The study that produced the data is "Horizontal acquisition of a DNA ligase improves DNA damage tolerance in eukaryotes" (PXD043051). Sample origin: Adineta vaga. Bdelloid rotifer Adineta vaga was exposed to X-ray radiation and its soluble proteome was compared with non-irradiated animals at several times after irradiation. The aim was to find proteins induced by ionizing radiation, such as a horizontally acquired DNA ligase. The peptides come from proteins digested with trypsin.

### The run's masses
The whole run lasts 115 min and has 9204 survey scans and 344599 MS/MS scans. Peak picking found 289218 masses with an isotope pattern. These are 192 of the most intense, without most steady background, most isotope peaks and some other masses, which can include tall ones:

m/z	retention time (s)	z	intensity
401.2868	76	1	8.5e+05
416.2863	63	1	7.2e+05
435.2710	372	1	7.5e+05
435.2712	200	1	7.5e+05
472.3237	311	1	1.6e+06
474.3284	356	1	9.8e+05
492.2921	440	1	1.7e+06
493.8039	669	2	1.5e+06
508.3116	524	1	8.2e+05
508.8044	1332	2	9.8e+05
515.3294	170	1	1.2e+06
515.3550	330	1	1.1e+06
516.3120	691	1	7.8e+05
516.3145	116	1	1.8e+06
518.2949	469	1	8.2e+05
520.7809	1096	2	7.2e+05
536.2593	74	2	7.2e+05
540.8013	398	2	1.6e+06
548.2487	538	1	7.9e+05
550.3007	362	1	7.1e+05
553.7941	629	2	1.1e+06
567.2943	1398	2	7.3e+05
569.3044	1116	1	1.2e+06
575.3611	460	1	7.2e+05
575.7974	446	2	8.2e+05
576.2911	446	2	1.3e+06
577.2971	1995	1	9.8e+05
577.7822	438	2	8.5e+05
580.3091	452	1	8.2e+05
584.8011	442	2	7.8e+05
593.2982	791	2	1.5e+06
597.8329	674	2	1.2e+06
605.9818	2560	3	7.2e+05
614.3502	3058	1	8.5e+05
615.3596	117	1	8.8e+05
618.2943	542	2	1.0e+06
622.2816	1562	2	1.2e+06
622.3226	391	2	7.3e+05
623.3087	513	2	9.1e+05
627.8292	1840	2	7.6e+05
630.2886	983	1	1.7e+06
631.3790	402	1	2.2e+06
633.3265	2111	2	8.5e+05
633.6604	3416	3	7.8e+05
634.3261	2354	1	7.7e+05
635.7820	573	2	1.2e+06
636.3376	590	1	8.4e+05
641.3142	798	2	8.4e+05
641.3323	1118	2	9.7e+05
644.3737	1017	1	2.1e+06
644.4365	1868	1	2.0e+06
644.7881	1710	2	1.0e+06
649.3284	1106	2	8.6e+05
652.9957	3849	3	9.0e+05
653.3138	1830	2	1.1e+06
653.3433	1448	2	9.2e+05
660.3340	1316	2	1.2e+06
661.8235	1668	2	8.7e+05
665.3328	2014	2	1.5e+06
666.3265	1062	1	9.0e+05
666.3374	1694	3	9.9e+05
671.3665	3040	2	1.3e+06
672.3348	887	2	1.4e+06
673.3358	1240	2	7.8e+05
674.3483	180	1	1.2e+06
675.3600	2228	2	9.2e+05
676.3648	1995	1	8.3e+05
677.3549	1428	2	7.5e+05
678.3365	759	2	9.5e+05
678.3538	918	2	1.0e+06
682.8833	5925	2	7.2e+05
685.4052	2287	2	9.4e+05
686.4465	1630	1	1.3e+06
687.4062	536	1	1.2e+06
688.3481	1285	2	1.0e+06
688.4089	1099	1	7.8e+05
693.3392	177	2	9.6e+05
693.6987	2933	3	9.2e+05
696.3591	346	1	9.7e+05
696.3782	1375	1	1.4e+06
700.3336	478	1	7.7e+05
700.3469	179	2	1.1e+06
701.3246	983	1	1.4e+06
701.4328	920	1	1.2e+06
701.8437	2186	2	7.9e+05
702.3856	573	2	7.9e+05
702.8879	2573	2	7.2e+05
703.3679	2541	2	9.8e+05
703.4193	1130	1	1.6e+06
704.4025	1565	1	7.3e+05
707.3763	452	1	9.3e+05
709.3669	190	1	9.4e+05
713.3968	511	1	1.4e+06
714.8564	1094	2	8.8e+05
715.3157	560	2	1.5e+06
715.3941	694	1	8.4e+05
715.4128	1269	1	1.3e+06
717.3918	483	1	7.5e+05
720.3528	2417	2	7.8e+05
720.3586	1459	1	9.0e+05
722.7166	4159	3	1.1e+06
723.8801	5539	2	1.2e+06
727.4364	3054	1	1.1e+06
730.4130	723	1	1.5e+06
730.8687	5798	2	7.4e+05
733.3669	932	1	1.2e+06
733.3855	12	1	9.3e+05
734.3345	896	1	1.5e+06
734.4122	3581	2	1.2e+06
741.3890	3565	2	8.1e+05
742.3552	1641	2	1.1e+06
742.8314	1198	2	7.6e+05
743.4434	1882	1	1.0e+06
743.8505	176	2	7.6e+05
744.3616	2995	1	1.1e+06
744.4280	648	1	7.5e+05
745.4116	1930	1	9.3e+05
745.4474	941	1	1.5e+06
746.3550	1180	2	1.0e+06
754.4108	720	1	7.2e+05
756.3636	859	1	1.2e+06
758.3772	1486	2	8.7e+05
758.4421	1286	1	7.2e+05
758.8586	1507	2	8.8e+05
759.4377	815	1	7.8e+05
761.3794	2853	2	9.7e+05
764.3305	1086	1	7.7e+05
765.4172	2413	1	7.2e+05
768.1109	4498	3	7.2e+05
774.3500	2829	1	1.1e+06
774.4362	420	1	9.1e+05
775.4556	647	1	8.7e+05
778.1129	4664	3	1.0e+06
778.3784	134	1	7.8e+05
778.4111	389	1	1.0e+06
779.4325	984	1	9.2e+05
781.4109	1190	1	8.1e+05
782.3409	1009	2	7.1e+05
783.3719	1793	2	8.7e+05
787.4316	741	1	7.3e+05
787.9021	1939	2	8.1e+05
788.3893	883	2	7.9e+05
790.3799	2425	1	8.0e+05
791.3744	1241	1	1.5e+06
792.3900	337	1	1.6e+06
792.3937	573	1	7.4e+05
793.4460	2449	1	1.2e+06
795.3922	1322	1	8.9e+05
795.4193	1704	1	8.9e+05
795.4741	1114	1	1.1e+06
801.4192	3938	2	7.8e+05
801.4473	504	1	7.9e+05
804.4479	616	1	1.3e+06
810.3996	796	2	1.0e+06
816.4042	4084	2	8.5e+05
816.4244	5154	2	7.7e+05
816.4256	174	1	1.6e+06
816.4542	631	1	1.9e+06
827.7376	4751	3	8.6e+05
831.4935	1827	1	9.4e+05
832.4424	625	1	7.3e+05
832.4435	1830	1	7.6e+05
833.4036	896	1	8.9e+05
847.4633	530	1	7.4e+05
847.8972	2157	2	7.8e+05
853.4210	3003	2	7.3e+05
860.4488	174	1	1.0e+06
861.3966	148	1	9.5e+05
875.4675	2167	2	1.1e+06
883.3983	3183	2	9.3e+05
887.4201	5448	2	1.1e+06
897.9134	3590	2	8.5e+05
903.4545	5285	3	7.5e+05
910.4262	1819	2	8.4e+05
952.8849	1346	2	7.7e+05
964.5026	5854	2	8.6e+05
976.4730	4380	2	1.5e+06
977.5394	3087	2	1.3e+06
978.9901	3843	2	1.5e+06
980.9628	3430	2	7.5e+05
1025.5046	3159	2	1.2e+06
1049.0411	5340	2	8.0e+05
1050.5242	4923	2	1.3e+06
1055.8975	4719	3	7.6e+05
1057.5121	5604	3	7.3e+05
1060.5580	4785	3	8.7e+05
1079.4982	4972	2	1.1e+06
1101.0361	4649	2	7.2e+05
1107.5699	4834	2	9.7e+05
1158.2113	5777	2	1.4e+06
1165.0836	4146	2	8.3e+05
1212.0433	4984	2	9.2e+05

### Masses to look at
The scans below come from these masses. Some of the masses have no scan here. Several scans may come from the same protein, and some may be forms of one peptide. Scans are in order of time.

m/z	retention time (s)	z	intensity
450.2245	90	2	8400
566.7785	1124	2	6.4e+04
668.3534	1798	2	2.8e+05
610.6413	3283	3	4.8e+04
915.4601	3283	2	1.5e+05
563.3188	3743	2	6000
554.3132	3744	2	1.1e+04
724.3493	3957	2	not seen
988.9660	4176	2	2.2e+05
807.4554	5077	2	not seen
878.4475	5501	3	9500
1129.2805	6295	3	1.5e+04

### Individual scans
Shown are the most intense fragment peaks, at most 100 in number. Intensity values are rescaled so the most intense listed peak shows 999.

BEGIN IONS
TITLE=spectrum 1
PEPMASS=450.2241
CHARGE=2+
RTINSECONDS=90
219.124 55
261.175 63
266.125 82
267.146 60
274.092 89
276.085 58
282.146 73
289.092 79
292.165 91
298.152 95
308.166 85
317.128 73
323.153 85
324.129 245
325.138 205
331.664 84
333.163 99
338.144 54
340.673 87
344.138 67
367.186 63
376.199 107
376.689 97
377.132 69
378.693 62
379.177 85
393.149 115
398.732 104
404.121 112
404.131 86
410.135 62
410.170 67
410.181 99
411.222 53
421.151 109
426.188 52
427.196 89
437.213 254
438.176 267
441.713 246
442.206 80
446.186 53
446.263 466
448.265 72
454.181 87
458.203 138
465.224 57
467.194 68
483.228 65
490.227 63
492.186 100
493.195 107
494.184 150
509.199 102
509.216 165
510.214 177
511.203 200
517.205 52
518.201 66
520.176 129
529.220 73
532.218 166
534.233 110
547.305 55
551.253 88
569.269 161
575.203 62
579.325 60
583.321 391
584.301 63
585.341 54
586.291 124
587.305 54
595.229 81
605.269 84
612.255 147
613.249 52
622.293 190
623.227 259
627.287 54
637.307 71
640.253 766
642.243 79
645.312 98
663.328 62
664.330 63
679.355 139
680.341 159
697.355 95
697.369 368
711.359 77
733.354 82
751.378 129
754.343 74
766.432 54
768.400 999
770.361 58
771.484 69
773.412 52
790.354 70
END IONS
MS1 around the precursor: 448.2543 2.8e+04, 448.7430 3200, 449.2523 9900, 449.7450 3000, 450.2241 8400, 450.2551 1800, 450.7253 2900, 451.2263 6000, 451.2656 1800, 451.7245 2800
Annotated peaks: y4 (446.263) | y5 (583.321) | y5(2+) (292.165) | y6 (697.369) | y7 (768.400) | b3 (317.128) | b4 (454.181) | b5 (511.203) | b6 (640.253) | y6-H2O (679.355) | y6-NH3 (680.341) | y6-NH3(2+) (340.673) | y7-NH3 (751.378) | b5-H2O (493.195) | b5-NH3 (494.184) | b6-NH3 (623.227) | a6 (612.255) | p-NH3(2+) (441.713) | int HGE (324.129) | int HGEL (437.213) | int NHGE (438.176)
Interpretation: MANHGELK (confidence 99%)
Protein: Dihydrolipoyl dehydrogenase (OXD698_LOCUS9951, A0A818SA88, Adineta steineri)

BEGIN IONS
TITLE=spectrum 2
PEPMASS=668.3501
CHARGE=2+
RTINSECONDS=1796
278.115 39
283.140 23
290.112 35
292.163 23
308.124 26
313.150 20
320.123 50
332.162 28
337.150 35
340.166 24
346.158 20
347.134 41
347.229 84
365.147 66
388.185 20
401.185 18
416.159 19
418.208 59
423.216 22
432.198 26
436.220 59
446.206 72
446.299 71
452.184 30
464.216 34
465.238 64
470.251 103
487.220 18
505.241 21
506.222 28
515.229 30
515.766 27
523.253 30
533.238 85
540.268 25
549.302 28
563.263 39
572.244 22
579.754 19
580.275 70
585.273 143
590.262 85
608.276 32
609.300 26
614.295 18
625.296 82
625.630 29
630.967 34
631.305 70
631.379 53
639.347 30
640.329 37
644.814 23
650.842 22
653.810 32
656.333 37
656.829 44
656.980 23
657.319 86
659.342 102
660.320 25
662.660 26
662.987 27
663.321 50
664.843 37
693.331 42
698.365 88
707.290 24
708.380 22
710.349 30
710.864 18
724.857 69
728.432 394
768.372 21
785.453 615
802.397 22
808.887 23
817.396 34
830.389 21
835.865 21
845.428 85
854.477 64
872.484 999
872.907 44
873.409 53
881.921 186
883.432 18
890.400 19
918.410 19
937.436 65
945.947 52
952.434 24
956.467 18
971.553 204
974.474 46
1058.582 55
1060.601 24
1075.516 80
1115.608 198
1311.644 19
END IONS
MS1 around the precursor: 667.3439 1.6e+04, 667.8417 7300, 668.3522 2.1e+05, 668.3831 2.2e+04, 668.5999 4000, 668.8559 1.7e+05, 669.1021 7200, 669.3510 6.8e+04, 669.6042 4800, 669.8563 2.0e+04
Annotated peaks: y3 (347.229) | y4 (446.299) | y6 (631.379) | y7 (728.432) | y8 (785.453) | y9 (872.484) | y10 (971.553) | y11 (1058.582) | y12 (1115.608) | b3 (278.115) | b4 (365.147) | b5 (464.216) | b10 (890.400) | y9-H2O (854.477) | y12-H2O(2+) (549.302) | b4-H2O (347.134) | b5-H2O (446.206) | b6-H2O (533.238) | b7-H2O (590.262) | a4 (337.150) | a5 (436.220) | p-H2O(2+) (659.342) | int PGQ (283.140) | int YGS-H2O (290.112) | int YGS (308.124)
Interpretation: GYGSVSGPGQVTVK (confidence 99%)
Protein: Dihydrolipoyl dehydrogenase (OXD698_LOCUS9951, A0A818SA88, Adineta steineri)

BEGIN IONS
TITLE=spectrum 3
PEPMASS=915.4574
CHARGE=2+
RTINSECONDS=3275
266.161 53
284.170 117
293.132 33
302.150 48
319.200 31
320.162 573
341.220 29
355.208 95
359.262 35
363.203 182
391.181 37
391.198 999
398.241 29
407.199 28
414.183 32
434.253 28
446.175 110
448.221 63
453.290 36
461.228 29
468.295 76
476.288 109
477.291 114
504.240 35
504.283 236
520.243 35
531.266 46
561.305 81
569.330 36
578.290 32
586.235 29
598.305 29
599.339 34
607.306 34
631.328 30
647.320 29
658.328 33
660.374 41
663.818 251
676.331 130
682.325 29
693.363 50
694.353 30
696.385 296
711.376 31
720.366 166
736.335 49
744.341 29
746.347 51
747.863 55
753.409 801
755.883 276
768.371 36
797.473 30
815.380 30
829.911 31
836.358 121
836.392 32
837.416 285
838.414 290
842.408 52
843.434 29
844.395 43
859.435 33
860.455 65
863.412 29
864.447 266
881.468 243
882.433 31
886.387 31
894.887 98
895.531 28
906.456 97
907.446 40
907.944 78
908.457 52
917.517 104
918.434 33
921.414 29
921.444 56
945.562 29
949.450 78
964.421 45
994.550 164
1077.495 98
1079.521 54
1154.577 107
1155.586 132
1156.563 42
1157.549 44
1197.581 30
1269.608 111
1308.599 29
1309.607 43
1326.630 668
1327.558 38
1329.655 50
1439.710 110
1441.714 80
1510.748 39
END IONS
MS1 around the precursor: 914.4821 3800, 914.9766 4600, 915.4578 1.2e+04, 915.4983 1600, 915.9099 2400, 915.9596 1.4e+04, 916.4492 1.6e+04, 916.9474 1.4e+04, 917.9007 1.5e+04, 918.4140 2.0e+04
Annotated peaks: y2 (284.170) | y3 (355.208) | y4 (468.295) | y5 (599.339) | y6 (696.385) | y7 (753.409) | y8 (881.468) | y9 (994.550) | y10 (1154.577) | y11 (1269.608) | y12 (1326.630) | y12(2+) (663.818) | y13 (1439.710) | y13(2+) (720.366) | y14 (1510.748) | y14(2+) (755.883) | y15(2+) (837.416) | b3 (320.162) | b4 (391.198) | b5 (504.283) | b6 (561.305) | b7 (676.331) | b8 (836.358) | b9 (949.450) | b10 (1077.495) | b16(2+) (842.408) | y2-H2O (266.161) | y8-NH3 (864.447) | y12-H2O (1308.599) | y12-NH3 (1309.607) | b3-H2O (302.150) | b7-H2O (658.328) | a4 (363.203) | a5 (476.288) | a9 (921.444) | p-H2O(2+) (906.456) | int QGPM (414.183) | y10 iso1 (1155.586)
Interpretation: GVYAIGDC[+57.0215]IQGPMLAHK (confidence 99%)
Protein: Dihydrolipoyl dehydrogenase (OXD698_LOCUS9951, A0A818SA88, Adineta steineri)

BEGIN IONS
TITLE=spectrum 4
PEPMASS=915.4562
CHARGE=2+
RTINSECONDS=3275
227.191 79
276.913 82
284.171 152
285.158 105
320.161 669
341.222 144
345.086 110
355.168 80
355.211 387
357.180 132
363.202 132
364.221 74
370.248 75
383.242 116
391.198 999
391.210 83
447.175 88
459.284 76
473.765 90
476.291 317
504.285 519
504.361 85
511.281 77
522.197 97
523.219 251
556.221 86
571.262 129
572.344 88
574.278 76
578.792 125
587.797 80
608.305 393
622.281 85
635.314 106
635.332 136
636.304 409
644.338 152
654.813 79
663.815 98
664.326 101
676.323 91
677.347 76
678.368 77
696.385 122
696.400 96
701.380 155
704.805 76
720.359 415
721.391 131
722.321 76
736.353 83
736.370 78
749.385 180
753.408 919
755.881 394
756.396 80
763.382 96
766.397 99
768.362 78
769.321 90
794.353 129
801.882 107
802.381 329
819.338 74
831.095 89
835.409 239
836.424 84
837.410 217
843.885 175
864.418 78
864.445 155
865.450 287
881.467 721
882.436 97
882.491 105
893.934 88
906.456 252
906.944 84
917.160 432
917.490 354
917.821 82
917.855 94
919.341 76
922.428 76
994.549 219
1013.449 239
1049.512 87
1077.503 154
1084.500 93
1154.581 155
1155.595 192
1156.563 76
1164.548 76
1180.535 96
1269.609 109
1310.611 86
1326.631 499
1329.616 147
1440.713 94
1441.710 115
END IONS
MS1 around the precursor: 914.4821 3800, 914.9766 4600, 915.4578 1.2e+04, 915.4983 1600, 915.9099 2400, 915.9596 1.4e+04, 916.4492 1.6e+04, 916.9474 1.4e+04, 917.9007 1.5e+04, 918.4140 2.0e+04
Same precursor as scan 3 and at about the same time. The peaks in common include scan 3's y9, y10, y11, y12, y12(2+), y13(2+), y14(2+) and y15(2+).
Annotated peaks: y2 (284.171) | y3 (355.211) | y6 (696.385) | y7 (753.408) | y8 (881.467) | y9 (994.549) | y10 (1154.581) | y11 (1269.609) | y11(2+) (635.314) | y12 (1326.631) | y12(2+) (663.815) | y13(2+) (720.359) | y14(2+) (755.881) | y15(2+) (837.410) | b3 (320.161) | b4 (391.198) | b5 (504.285) | b7 (676.323) | b10 (1077.503) | y8-NH3 (864.445) | y12-H2O(2+) (654.813) | a4 (363.202) | a10 (1049.512) | p-H2O(2+) (906.456) | p-NH3(2+) (906.944)
Interpretation: GVYAIGDC[+57.0215]IQGPMLAHK (confidence 99%)
Protein: Dihydrolipoyl dehydrogenase (OXD698_LOCUS9951, A0A818SA88, Adineta steineri)

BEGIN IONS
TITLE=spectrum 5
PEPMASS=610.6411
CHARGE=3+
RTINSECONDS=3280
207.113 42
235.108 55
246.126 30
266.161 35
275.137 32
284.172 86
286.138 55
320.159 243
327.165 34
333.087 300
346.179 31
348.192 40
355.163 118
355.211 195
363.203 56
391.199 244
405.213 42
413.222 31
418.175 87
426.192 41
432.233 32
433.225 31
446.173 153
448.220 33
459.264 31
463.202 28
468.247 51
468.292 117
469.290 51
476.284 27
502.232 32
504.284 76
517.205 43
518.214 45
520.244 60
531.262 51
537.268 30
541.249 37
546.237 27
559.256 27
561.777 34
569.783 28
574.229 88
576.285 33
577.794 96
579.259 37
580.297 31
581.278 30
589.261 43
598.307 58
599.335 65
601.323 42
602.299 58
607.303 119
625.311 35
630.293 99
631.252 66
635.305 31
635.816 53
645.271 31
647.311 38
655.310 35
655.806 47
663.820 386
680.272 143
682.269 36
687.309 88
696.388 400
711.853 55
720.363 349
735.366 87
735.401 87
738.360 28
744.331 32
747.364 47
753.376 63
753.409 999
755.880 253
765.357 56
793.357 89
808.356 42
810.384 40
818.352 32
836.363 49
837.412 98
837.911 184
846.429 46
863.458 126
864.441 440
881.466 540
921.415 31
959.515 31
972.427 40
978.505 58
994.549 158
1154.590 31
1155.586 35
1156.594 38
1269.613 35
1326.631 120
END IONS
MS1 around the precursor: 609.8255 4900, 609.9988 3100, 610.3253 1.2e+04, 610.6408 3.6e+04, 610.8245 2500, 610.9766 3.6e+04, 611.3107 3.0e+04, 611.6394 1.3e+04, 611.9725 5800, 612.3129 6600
The same neutral mass as scan 3, in a different charge state and at about the same time. Recurring here: scan 3's y9, y10, y11, y12, y12(2+), y13(2+), y14(2+) and y15(2+).
Annotated peaks: y2 (284.172) | y3 (355.211) | y4 (468.292) | y5 (599.335) | y6 (696.388) | y7 (753.409) | y8 (881.466) | y9 (994.549) | y10 (1154.590) | y10(2+) (577.794) | y11 (1269.613) | y11(2+) (635.305) | y12 (1326.631) | y12(2+) (663.820) | y13(2+) (720.363) | y14(2+) (755.880) | y15(2+) (837.412) | b3 (320.159) | b4 (391.199) | b5 (504.284) | b8 (836.363) | y2-H2O (266.161) | y8-NH3 (864.441) | y12-NH3(2+) (655.310) | y13-NH3(2+) (711.853) | y14-NH3(2+) (747.364) | b8-H2O (818.352) | a4 (363.203) | a5 (476.284) | int YA-CO (207.113) | int YA (235.108) | int IGD (286.138) | int GDC[+57.0215] (333.087) | int YAI (348.192) | int YAIG (405.213) | int PMLA (413.222) | int IGDC[+57.0215] (446.173) | int DC[+57.0215]IQ (517.205) | y12-NH3(2+) iso1 (655.806) | y15(2+) iso1 (837.911) | y10 iso1 (1155.586) | y10 iso2 (1156.594)
Interpretation: GVYAIGDC[+57.0215]IQGPMLAHK (confidence 99%)
Protein: Dihydrolipoyl dehydrogenase (OXD698_LOCUS9951, A0A818SA88, Adineta steineri)

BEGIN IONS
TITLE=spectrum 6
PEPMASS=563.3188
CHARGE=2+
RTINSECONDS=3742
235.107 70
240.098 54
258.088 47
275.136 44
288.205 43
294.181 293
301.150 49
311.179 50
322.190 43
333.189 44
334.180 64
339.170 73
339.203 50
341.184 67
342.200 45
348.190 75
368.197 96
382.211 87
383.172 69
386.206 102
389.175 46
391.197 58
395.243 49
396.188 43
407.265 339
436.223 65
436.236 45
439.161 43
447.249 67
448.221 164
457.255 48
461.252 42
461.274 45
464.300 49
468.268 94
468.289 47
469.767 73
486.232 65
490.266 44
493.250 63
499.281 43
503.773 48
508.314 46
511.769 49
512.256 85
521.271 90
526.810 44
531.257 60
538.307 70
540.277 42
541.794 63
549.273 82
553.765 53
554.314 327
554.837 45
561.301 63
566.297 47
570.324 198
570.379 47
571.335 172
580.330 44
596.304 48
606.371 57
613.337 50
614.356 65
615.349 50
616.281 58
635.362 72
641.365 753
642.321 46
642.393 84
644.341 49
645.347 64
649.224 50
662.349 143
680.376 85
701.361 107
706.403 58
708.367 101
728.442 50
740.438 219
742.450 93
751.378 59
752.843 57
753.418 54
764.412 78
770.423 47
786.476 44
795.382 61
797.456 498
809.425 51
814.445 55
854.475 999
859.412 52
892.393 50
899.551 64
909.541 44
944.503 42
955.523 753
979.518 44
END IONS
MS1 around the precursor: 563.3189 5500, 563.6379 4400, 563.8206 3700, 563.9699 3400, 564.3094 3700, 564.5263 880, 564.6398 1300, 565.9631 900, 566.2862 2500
Annotated peaks: y2 (294.181) | y3 (407.265) | y4 (570.324) | y5 (641.365) | y6 (740.438) | y7 (797.456) | y8 (854.475) | y9 (955.523) | b5 (386.206) | b10 (979.518) | b5-H2O (368.197) | b8-H2O (701.361) | b9-H2O (814.445) | p-H2O(2+) (554.314) | int AY (235.107) | int AYL (348.190) | int GVAY (391.197)
Interpretation: GLTGGVAYLFK (confidence 99%)
Protein: Dihydrolipoyl dehydrogenase (OXD698_LOCUS9951, A0A818SA88, Adineta steineri)

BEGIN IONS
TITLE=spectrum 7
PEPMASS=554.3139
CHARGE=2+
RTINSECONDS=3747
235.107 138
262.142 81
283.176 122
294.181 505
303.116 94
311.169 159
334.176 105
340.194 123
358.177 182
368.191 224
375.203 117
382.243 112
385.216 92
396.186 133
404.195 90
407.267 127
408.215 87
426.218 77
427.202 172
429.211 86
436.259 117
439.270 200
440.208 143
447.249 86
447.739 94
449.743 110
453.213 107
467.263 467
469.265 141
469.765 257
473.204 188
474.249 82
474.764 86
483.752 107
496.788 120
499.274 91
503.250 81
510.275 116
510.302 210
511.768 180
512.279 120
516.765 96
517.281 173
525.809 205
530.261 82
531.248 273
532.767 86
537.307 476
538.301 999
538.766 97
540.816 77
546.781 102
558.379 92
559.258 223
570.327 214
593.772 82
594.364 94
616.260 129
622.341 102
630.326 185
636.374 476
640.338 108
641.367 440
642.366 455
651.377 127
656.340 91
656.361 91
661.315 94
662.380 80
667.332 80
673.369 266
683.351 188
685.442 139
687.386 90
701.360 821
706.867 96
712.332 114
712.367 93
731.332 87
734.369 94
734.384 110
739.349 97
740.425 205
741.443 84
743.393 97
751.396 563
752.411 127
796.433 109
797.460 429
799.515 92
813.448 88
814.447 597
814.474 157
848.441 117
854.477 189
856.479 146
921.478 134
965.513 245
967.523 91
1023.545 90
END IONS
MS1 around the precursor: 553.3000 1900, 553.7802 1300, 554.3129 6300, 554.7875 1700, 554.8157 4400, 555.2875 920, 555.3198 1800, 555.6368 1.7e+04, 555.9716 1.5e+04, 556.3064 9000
Compared with scan 6, this peptide measures about 18.01 Da lighter. Shared peaks include that scan's y2, y3, y4, y5, y6, y7 and y8. Shifted by that mass: scan 6's b5 to 368.191.
Annotated peaks: y2 (294.181) | y3 (407.267) | y4 (570.327) | y5 (641.367) | y6 (740.425) | y7 (797.460) | y8 (854.477) | y9(2+) (469.265) | y10(2+) (525.809) | b4 (311.169) | b5 (368.191) | b6 (467.263) | b7 (538.301) | b8 (701.360) | b9 (814.447) | y10-NH3(2+) (517.281) | b8-H2O (683.351) | b9-H2O (796.433) | a4 (283.176) | a6 (439.270) | a7 (510.302) | a8 (673.369) | int VAY (334.176)
Interpretation: GLT[-18.0106]GGVAYLFK (confidence 90%)
Protein: Dihydrolipoyl dehydrogenase (OXD698_LOCUS9951, A0A818SA88, Adineta steineri)

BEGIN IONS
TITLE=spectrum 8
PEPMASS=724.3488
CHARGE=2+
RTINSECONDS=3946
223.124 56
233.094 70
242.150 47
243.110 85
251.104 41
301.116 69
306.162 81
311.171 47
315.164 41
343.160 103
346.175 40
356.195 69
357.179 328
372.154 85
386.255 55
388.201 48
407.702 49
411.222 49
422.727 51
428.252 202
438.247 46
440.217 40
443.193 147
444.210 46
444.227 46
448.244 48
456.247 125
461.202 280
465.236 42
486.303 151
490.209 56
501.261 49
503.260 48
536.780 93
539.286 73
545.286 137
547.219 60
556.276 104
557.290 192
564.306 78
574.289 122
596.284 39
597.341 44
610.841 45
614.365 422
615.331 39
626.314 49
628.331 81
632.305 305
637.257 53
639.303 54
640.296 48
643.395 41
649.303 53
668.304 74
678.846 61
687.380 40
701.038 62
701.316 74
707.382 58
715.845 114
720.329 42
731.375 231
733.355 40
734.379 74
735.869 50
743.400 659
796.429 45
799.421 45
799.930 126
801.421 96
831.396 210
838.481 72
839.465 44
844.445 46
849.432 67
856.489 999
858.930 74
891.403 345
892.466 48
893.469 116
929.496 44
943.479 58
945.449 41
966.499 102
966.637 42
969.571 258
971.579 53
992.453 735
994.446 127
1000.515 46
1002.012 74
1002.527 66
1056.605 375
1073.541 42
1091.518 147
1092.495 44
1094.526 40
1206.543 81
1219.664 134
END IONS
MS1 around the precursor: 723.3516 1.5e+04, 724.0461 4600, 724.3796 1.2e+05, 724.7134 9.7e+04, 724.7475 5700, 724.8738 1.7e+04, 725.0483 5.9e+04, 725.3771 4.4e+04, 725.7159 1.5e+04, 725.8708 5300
Annotated peaks: y2 (243.110) | y3 (356.195) | y4 (503.260) | y5 (632.305) | y6 (731.375) | y7 (891.403) | y8 (992.453) | y9 (1091.518) | y10 (1206.543) | y11(2+) (639.303) | b3 (242.150) | b4 (357.179) | b5 (456.247) | b6 (557.290) | b9 (945.449) | b10 (1092.495) | b6-H2O (539.286) | a5 (428.252) | p-NH3(2+) (715.845) | int GADV (343.160)
Interpretation: LGADVTC[+57.0215]VEFLSH (confidence 99%)
Protein: Dihydrolipoyl dehydrogenase (OXD698_LOCUS9951, A0A818SA88, Adineta steineri)

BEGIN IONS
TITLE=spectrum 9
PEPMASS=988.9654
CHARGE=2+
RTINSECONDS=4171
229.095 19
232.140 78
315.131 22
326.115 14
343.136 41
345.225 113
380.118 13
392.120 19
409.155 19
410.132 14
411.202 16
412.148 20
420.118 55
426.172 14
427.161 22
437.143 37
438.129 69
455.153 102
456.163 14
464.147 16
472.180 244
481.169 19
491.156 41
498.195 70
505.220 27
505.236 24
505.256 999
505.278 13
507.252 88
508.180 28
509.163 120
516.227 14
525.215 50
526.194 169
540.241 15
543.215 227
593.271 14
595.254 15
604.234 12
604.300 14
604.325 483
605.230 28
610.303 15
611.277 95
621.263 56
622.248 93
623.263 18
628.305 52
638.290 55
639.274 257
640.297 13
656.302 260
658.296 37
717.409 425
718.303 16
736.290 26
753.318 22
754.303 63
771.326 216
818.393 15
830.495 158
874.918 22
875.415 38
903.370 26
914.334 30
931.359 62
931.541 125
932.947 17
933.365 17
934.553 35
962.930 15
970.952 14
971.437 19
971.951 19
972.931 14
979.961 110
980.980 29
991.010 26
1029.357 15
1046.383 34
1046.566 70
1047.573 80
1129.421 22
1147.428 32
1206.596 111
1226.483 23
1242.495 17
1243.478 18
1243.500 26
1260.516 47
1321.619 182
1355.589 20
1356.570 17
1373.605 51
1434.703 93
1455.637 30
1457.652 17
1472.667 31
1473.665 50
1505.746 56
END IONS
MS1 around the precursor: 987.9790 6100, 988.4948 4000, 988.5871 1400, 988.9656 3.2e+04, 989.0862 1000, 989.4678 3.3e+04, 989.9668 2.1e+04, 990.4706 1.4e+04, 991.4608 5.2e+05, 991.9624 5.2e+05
Annotated peaks: none made
Interpretation: unassigned

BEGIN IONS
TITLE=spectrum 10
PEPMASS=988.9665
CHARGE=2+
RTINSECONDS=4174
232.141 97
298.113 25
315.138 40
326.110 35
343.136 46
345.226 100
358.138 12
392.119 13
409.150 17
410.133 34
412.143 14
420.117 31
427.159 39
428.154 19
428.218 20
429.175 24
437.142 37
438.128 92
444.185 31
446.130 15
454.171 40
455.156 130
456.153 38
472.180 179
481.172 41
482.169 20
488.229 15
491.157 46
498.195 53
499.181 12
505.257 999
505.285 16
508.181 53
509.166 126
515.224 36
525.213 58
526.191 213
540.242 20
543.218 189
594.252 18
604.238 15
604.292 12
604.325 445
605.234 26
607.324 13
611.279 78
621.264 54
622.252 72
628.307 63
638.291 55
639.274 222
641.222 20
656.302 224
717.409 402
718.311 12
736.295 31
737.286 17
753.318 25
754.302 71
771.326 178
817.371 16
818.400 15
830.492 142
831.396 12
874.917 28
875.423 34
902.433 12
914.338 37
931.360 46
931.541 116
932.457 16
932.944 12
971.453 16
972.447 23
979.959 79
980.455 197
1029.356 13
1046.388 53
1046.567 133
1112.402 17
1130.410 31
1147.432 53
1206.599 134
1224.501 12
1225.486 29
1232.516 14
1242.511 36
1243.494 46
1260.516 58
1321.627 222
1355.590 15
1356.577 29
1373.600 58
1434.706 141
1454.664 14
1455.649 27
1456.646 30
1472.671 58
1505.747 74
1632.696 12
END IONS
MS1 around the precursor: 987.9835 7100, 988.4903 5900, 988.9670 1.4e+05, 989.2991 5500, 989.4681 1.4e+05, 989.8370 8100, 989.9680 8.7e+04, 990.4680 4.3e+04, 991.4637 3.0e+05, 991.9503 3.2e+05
Annotated peaks: none made
Interpretation: no confident match

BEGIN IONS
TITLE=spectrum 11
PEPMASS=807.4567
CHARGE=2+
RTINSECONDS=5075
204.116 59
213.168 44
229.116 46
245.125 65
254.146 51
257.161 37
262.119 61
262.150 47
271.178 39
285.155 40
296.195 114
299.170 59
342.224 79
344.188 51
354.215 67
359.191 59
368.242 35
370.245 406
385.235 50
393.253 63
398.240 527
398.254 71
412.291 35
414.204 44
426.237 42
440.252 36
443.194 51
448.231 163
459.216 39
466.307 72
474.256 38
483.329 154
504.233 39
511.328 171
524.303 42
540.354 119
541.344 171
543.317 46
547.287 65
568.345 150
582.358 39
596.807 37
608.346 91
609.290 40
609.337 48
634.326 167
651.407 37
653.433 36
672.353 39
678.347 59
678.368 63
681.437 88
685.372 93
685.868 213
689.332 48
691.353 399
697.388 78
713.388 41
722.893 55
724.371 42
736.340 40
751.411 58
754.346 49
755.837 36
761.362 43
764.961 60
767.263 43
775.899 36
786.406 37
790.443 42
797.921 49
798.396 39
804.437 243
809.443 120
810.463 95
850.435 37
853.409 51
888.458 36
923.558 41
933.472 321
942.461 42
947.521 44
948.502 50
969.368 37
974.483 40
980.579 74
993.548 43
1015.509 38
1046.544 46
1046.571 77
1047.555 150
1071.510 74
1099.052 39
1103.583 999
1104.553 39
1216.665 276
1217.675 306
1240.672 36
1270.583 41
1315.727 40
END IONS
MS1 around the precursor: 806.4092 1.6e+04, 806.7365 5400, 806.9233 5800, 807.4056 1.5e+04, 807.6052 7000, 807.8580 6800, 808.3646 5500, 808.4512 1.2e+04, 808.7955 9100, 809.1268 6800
Annotated peaks: y2 (262.150) | y3 (448.231) | y5 (634.326) | y6 (691.353) | y7 (804.437) | y8 (933.472) | y9 (1046.571) | y10 (1103.583) | y11 (1216.665) | y12 (1315.727) | b4 (299.170) | b5 (398.240) | b6 (511.328) | b7 (568.345) | b8 (681.437) | b9 (810.463) | b10 (923.558) | b11 (980.579) | y2-NH3 (245.125) | y13-NH3(2+) (678.368) | y14-H2O(2+) (713.388) | a4 (271.178) | a5 (370.245) | a6 (483.329) | a7 (540.354) | a8 (653.433) | int GAGV (285.155) | y11 iso1 (1217.675)
Interpretation: IGAGVIGLELGSVWSR (confidence 99%)
Protein: Dihydrolipoyl dehydrogenase (OXD698_LOCUS9951, A0A818SA88, Adineta steineri)

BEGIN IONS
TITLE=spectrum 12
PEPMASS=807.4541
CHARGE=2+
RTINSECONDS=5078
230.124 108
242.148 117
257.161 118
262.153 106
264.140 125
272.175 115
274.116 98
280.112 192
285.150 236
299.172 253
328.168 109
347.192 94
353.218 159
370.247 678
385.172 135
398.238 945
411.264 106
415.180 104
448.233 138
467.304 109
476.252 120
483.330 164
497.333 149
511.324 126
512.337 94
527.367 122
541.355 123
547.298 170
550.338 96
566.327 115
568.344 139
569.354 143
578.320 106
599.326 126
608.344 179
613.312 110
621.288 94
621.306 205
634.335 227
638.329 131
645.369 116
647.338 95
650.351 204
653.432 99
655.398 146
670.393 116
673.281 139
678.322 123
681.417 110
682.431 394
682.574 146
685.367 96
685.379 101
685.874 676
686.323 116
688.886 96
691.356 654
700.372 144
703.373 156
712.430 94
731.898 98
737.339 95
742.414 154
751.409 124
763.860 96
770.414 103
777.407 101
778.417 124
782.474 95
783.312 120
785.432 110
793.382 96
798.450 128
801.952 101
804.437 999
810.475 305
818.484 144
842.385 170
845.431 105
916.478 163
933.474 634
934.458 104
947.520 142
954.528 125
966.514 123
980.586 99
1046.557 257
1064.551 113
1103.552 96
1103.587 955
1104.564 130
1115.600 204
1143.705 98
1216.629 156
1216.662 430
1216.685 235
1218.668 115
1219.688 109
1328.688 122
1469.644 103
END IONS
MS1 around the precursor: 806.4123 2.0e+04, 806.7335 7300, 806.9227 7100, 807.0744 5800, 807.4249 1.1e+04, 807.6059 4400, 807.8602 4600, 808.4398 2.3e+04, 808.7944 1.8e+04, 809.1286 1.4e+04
The same precursor as scan 11 and at about the same time. The peaks in common include scan 11's y3, y5, y6, y7, y8, y9, y10 and y11.
Annotated peaks: y2 (262.153) | y3 (448.233) | y4 (547.298) | y5 (634.335) | y6 (691.356) | y7 (804.437) | y8 (933.474) | y9 (1046.557) | y10 (1103.587) | y11 (1216.662) | b3 (242.148) | b4 (299.172) | b5 (398.238) | b6 (511.324) | b7 (568.344) | b8 (681.417) | b9 (810.475) | b11 (980.586) | b7-H2O (550.338) | a5 (370.247) | a6 (483.330) | a8 (653.432) | a9 (782.474) | p-H2O(2+) (798.450)
Interpretation: IGAGVIGLELGSVWSR (confidence 99%)
Protein: Dihydrolipoyl dehydrogenase (OXD698_LOCUS9951, A0A818SA88, Adineta steineri)

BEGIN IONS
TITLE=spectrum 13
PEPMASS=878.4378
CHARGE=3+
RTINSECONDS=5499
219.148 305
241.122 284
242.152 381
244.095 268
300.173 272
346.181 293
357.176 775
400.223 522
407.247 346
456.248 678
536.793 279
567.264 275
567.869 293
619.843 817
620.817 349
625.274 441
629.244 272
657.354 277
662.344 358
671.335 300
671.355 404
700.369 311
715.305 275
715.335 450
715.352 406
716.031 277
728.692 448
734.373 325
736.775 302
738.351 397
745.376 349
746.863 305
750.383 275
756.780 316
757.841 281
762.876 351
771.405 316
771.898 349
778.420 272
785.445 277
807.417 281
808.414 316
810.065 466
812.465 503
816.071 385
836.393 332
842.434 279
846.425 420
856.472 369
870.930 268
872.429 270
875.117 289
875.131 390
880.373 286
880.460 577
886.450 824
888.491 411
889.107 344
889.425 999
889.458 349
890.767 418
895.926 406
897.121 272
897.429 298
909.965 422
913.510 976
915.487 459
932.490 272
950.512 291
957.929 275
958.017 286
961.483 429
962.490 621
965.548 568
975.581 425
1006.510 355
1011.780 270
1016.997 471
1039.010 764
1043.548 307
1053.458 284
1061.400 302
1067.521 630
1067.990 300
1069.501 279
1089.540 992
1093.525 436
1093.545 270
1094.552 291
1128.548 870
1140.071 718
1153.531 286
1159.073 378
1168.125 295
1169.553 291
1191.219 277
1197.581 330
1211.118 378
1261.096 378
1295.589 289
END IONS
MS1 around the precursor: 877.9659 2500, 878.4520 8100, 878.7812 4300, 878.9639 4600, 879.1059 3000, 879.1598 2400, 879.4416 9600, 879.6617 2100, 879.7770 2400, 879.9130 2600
Relative to scan 8, the neutral mass is about 1185.61 Da heavier. Recurring here: that scan's b3, b4 and b5.
Annotated peaks: y13(2+) (671.355) | y15(2+) (771.405) | y19(2+) (1039.010) | y20(2+) (1089.540) | b3 (242.152) | b4 (357.176) | b5 (456.248) | b13(2+) (715.335) | b14(2+) (771.898) | y13-H2O(2+) (662.344) | b14-H2O(2+) (762.876) | p-H2O(3+) (872.429)
Interpretation: LGADVTC[+57.0215]VEFLSHIGGVGIDMEVSK (confidence 90%)
Protein: Dihydrolipoyl dehydrogenase (OXD698_LOCUS9951, A0A818SA88, Adineta steineri)

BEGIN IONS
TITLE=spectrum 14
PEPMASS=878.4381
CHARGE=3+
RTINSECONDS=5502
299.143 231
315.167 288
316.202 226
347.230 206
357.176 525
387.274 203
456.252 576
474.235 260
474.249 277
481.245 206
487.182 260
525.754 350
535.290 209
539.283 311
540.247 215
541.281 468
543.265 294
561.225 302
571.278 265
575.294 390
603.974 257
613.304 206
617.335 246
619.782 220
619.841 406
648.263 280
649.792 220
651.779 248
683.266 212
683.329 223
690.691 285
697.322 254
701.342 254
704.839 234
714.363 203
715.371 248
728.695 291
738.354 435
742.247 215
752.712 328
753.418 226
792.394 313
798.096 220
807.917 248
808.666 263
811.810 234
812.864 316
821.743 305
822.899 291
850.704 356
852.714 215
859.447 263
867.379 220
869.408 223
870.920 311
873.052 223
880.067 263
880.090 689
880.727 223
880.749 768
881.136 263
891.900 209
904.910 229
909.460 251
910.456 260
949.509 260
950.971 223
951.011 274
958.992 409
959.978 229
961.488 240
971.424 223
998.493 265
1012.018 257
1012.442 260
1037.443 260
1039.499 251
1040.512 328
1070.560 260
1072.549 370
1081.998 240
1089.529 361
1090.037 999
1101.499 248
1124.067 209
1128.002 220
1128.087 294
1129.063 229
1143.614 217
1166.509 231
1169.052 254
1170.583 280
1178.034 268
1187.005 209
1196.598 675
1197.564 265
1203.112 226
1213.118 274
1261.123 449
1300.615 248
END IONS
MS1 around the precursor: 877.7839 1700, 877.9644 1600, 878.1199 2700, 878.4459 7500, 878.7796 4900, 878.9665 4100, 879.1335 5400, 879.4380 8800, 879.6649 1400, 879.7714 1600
Same precursor as scan 13 and at about the same time. Shared peaks include that scan's b4, b5 and y20(2+).
Annotated peaks: y17(2+) (909.460) | y18(2+) (958.992) | y20(2+) (1089.529) | y22(2+) (1196.598) | b4 (357.176) | b5 (456.252) | y5-H2O (575.294) | b6-H2O (539.283) | b20-H2O(2+) (1012.018)
Interpretation: LGADVTC[+57.0215]VEFLSHIGGVGIDMEVSK (confidence 60%) or other (confidence 40%)
Protein: Dihydrolipoyl dehydrogenase (OXD698_LOCUS9951, A0A818SA88, Adineta steineri), if the peptide is right

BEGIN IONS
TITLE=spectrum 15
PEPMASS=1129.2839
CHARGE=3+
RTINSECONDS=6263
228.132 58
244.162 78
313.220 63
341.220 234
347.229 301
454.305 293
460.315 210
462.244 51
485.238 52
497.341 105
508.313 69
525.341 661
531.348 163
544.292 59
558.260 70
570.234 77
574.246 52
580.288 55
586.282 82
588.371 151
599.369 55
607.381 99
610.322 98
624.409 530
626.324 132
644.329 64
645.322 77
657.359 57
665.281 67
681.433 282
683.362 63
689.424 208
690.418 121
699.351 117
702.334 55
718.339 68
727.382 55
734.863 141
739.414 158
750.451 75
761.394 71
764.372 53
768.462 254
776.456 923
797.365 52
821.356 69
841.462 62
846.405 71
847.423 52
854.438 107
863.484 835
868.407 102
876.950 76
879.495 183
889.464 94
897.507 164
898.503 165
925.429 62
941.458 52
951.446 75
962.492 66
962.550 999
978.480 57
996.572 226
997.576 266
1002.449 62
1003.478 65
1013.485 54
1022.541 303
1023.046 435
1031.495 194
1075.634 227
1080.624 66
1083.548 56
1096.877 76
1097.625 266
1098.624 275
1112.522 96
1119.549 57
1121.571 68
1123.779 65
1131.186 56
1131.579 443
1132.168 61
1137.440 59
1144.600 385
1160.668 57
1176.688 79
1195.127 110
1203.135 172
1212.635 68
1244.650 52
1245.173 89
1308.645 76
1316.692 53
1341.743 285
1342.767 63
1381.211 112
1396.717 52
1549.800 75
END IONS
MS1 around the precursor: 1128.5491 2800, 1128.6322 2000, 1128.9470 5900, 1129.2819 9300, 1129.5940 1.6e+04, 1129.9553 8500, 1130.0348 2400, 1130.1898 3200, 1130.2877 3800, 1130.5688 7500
Annotated peaks: y3 (347.229) | y4 (460.315) | y5 (531.348) | y6 (588.371) | y7 (689.424) | y8 (776.456) | y9 (863.484) | y10 (962.550) | y11 (1075.634) | y12 (1176.688) | y15 (1549.800) | y17(2+) (889.464) | y20(2+) (1023.046) | y24(2+) (1245.173) | b2 (228.132) | b3 (341.220) | b4 (454.305) | b5 (525.341) | b6 (624.409) | b7 (681.433) | b8 (768.462) | b9 (897.507) | b10 (996.572) | b11 (1097.625) | b13 (1341.743) | b5-NH3 (508.313) | b6-NH3 (607.381) | b8-H2O (750.451) | b9-H2O (879.495) | a3 (313.220) | b9 iso1 (898.503) | b10 iso1 (997.576) | b11 iso1 (1098.624)
Interpretation: NILLAVGSEVTPFPGIDIDEETIVSSTGALSLK (confidence 90%)
Protein: Dihydrolipoyl dehydrogenase (OXD698_LOCUS9951, A0A818SA88, Adineta steineri)

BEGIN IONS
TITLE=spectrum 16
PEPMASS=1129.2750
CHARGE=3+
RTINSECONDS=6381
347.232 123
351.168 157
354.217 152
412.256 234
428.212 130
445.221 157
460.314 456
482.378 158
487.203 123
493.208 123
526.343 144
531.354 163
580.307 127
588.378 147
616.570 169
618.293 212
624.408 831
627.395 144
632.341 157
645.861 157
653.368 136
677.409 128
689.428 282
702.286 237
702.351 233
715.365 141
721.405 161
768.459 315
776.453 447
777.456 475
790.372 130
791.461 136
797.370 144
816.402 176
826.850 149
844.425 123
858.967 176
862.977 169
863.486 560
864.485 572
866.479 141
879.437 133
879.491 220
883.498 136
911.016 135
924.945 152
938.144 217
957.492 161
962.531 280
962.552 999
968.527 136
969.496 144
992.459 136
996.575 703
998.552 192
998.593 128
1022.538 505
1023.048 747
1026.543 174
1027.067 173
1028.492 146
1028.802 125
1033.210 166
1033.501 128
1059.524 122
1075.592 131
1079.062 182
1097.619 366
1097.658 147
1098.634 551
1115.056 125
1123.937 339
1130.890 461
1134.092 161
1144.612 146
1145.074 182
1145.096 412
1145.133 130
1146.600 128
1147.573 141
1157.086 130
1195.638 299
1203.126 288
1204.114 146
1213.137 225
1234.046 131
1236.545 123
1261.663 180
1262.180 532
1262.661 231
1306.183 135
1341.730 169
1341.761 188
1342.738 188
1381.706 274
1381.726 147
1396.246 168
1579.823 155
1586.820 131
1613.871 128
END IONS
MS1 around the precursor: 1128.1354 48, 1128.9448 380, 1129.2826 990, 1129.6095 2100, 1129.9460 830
Same precursor as scan 15, but 2 min later. The peaks in common include that scan's y4, y5, y6, y7, y8, y9, y10 and y20(2+).
Annotated peaks: y3 (347.232) | y4 (460.314) | y5 (531.354) | y6 (588.378) | y7 (689.428) | y8 (776.453) | y9 (863.486) | y10 (962.552) | y13(2+) (653.368) | y20(2+) (1023.048) | y22(2+) (1145.096) | y23(2+) (1195.638) | y27(2+) (1381.706) | y31(2+) (1579.823) | b6 (624.408) | b8 (768.459) | b10 (996.575) | b11 (1097.619) | b13 (1341.730) | b9-H2O (879.491) | int IDEE (487.203) | y9 iso1 (864.485) | b13 iso1 (1342.738)
Interpretation: NILLAVGSEVTPFPGIDIDEETIVSSTGALSLK (confidence 55%) or NILLAVGSEVTPFPGIEIDEETVVSSTGALSLK (confidence 30%)
More than one peptide fits the precursor and some of the fragments.
Protein: Dihydrolipoyl dehydrogenase (OXD698_LOCUS9951, A0A818SA88, Adineta steineri), if the peptide is right

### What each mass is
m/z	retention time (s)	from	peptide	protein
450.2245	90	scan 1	MANHGELK	Dihydrolipoyl dehydrogenase (A0A818SA88)
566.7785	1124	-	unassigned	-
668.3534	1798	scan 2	GYGSVSGPGQVTVK	Dihydrolipoyl dehydrogenase (A0A818SA88)
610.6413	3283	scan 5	GVYAIGDC[+57.0215]IQGPMLAHK	Dihydrolipoyl dehydrogenase (A0A818SA88)
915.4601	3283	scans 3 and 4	GVYAIGDC[+57.0215]IQGPMLAHK	Dihydrolipoyl dehydrogenase (A0A818SA88)
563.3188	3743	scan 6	GLTGGVAYLFK	Dihydrolipoyl dehydrogenase (A0A818SA88)
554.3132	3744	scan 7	GLT[-18.0106]GGVAYLFK	Dihydrolipoyl dehydrogenase (A0A818SA88)
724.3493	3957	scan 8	LGADVTC[+57.0215]VEFLSH	Dihydrolipoyl dehydrogenase (A0A818SA88)
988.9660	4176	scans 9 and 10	unassigned	-
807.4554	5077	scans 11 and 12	IGAGVIGLELGSVWSR	Dihydrolipoyl dehydrogenase (A0A818SA88)
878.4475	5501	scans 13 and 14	LGADVTC[+57.0215]VEFLSHIGGVGIDMEVSK	Dihydrolipoyl dehydrogenase (A0A818SA88)
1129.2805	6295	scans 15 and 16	NILLAVGSEVTPFPGIDIDEETIVSSTGALSLK	Dihydrolipoyl dehydrogenase (A0A818SA88)

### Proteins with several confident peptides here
- Scans 1, 2, 3, 4, 5, 6, 7, 8, 11, 12, 13 and 15: 8 peptides of Dihydrolipoyl dehydrogenase (OXD698_LOCUS9951, A0A818SA88, Adineta steineri). These scans cover residues 99-106, 132-142, 151-164, 177-209, 218-258 and 347-363 of its 509 residues. Scans 14 and 16 may belong here too.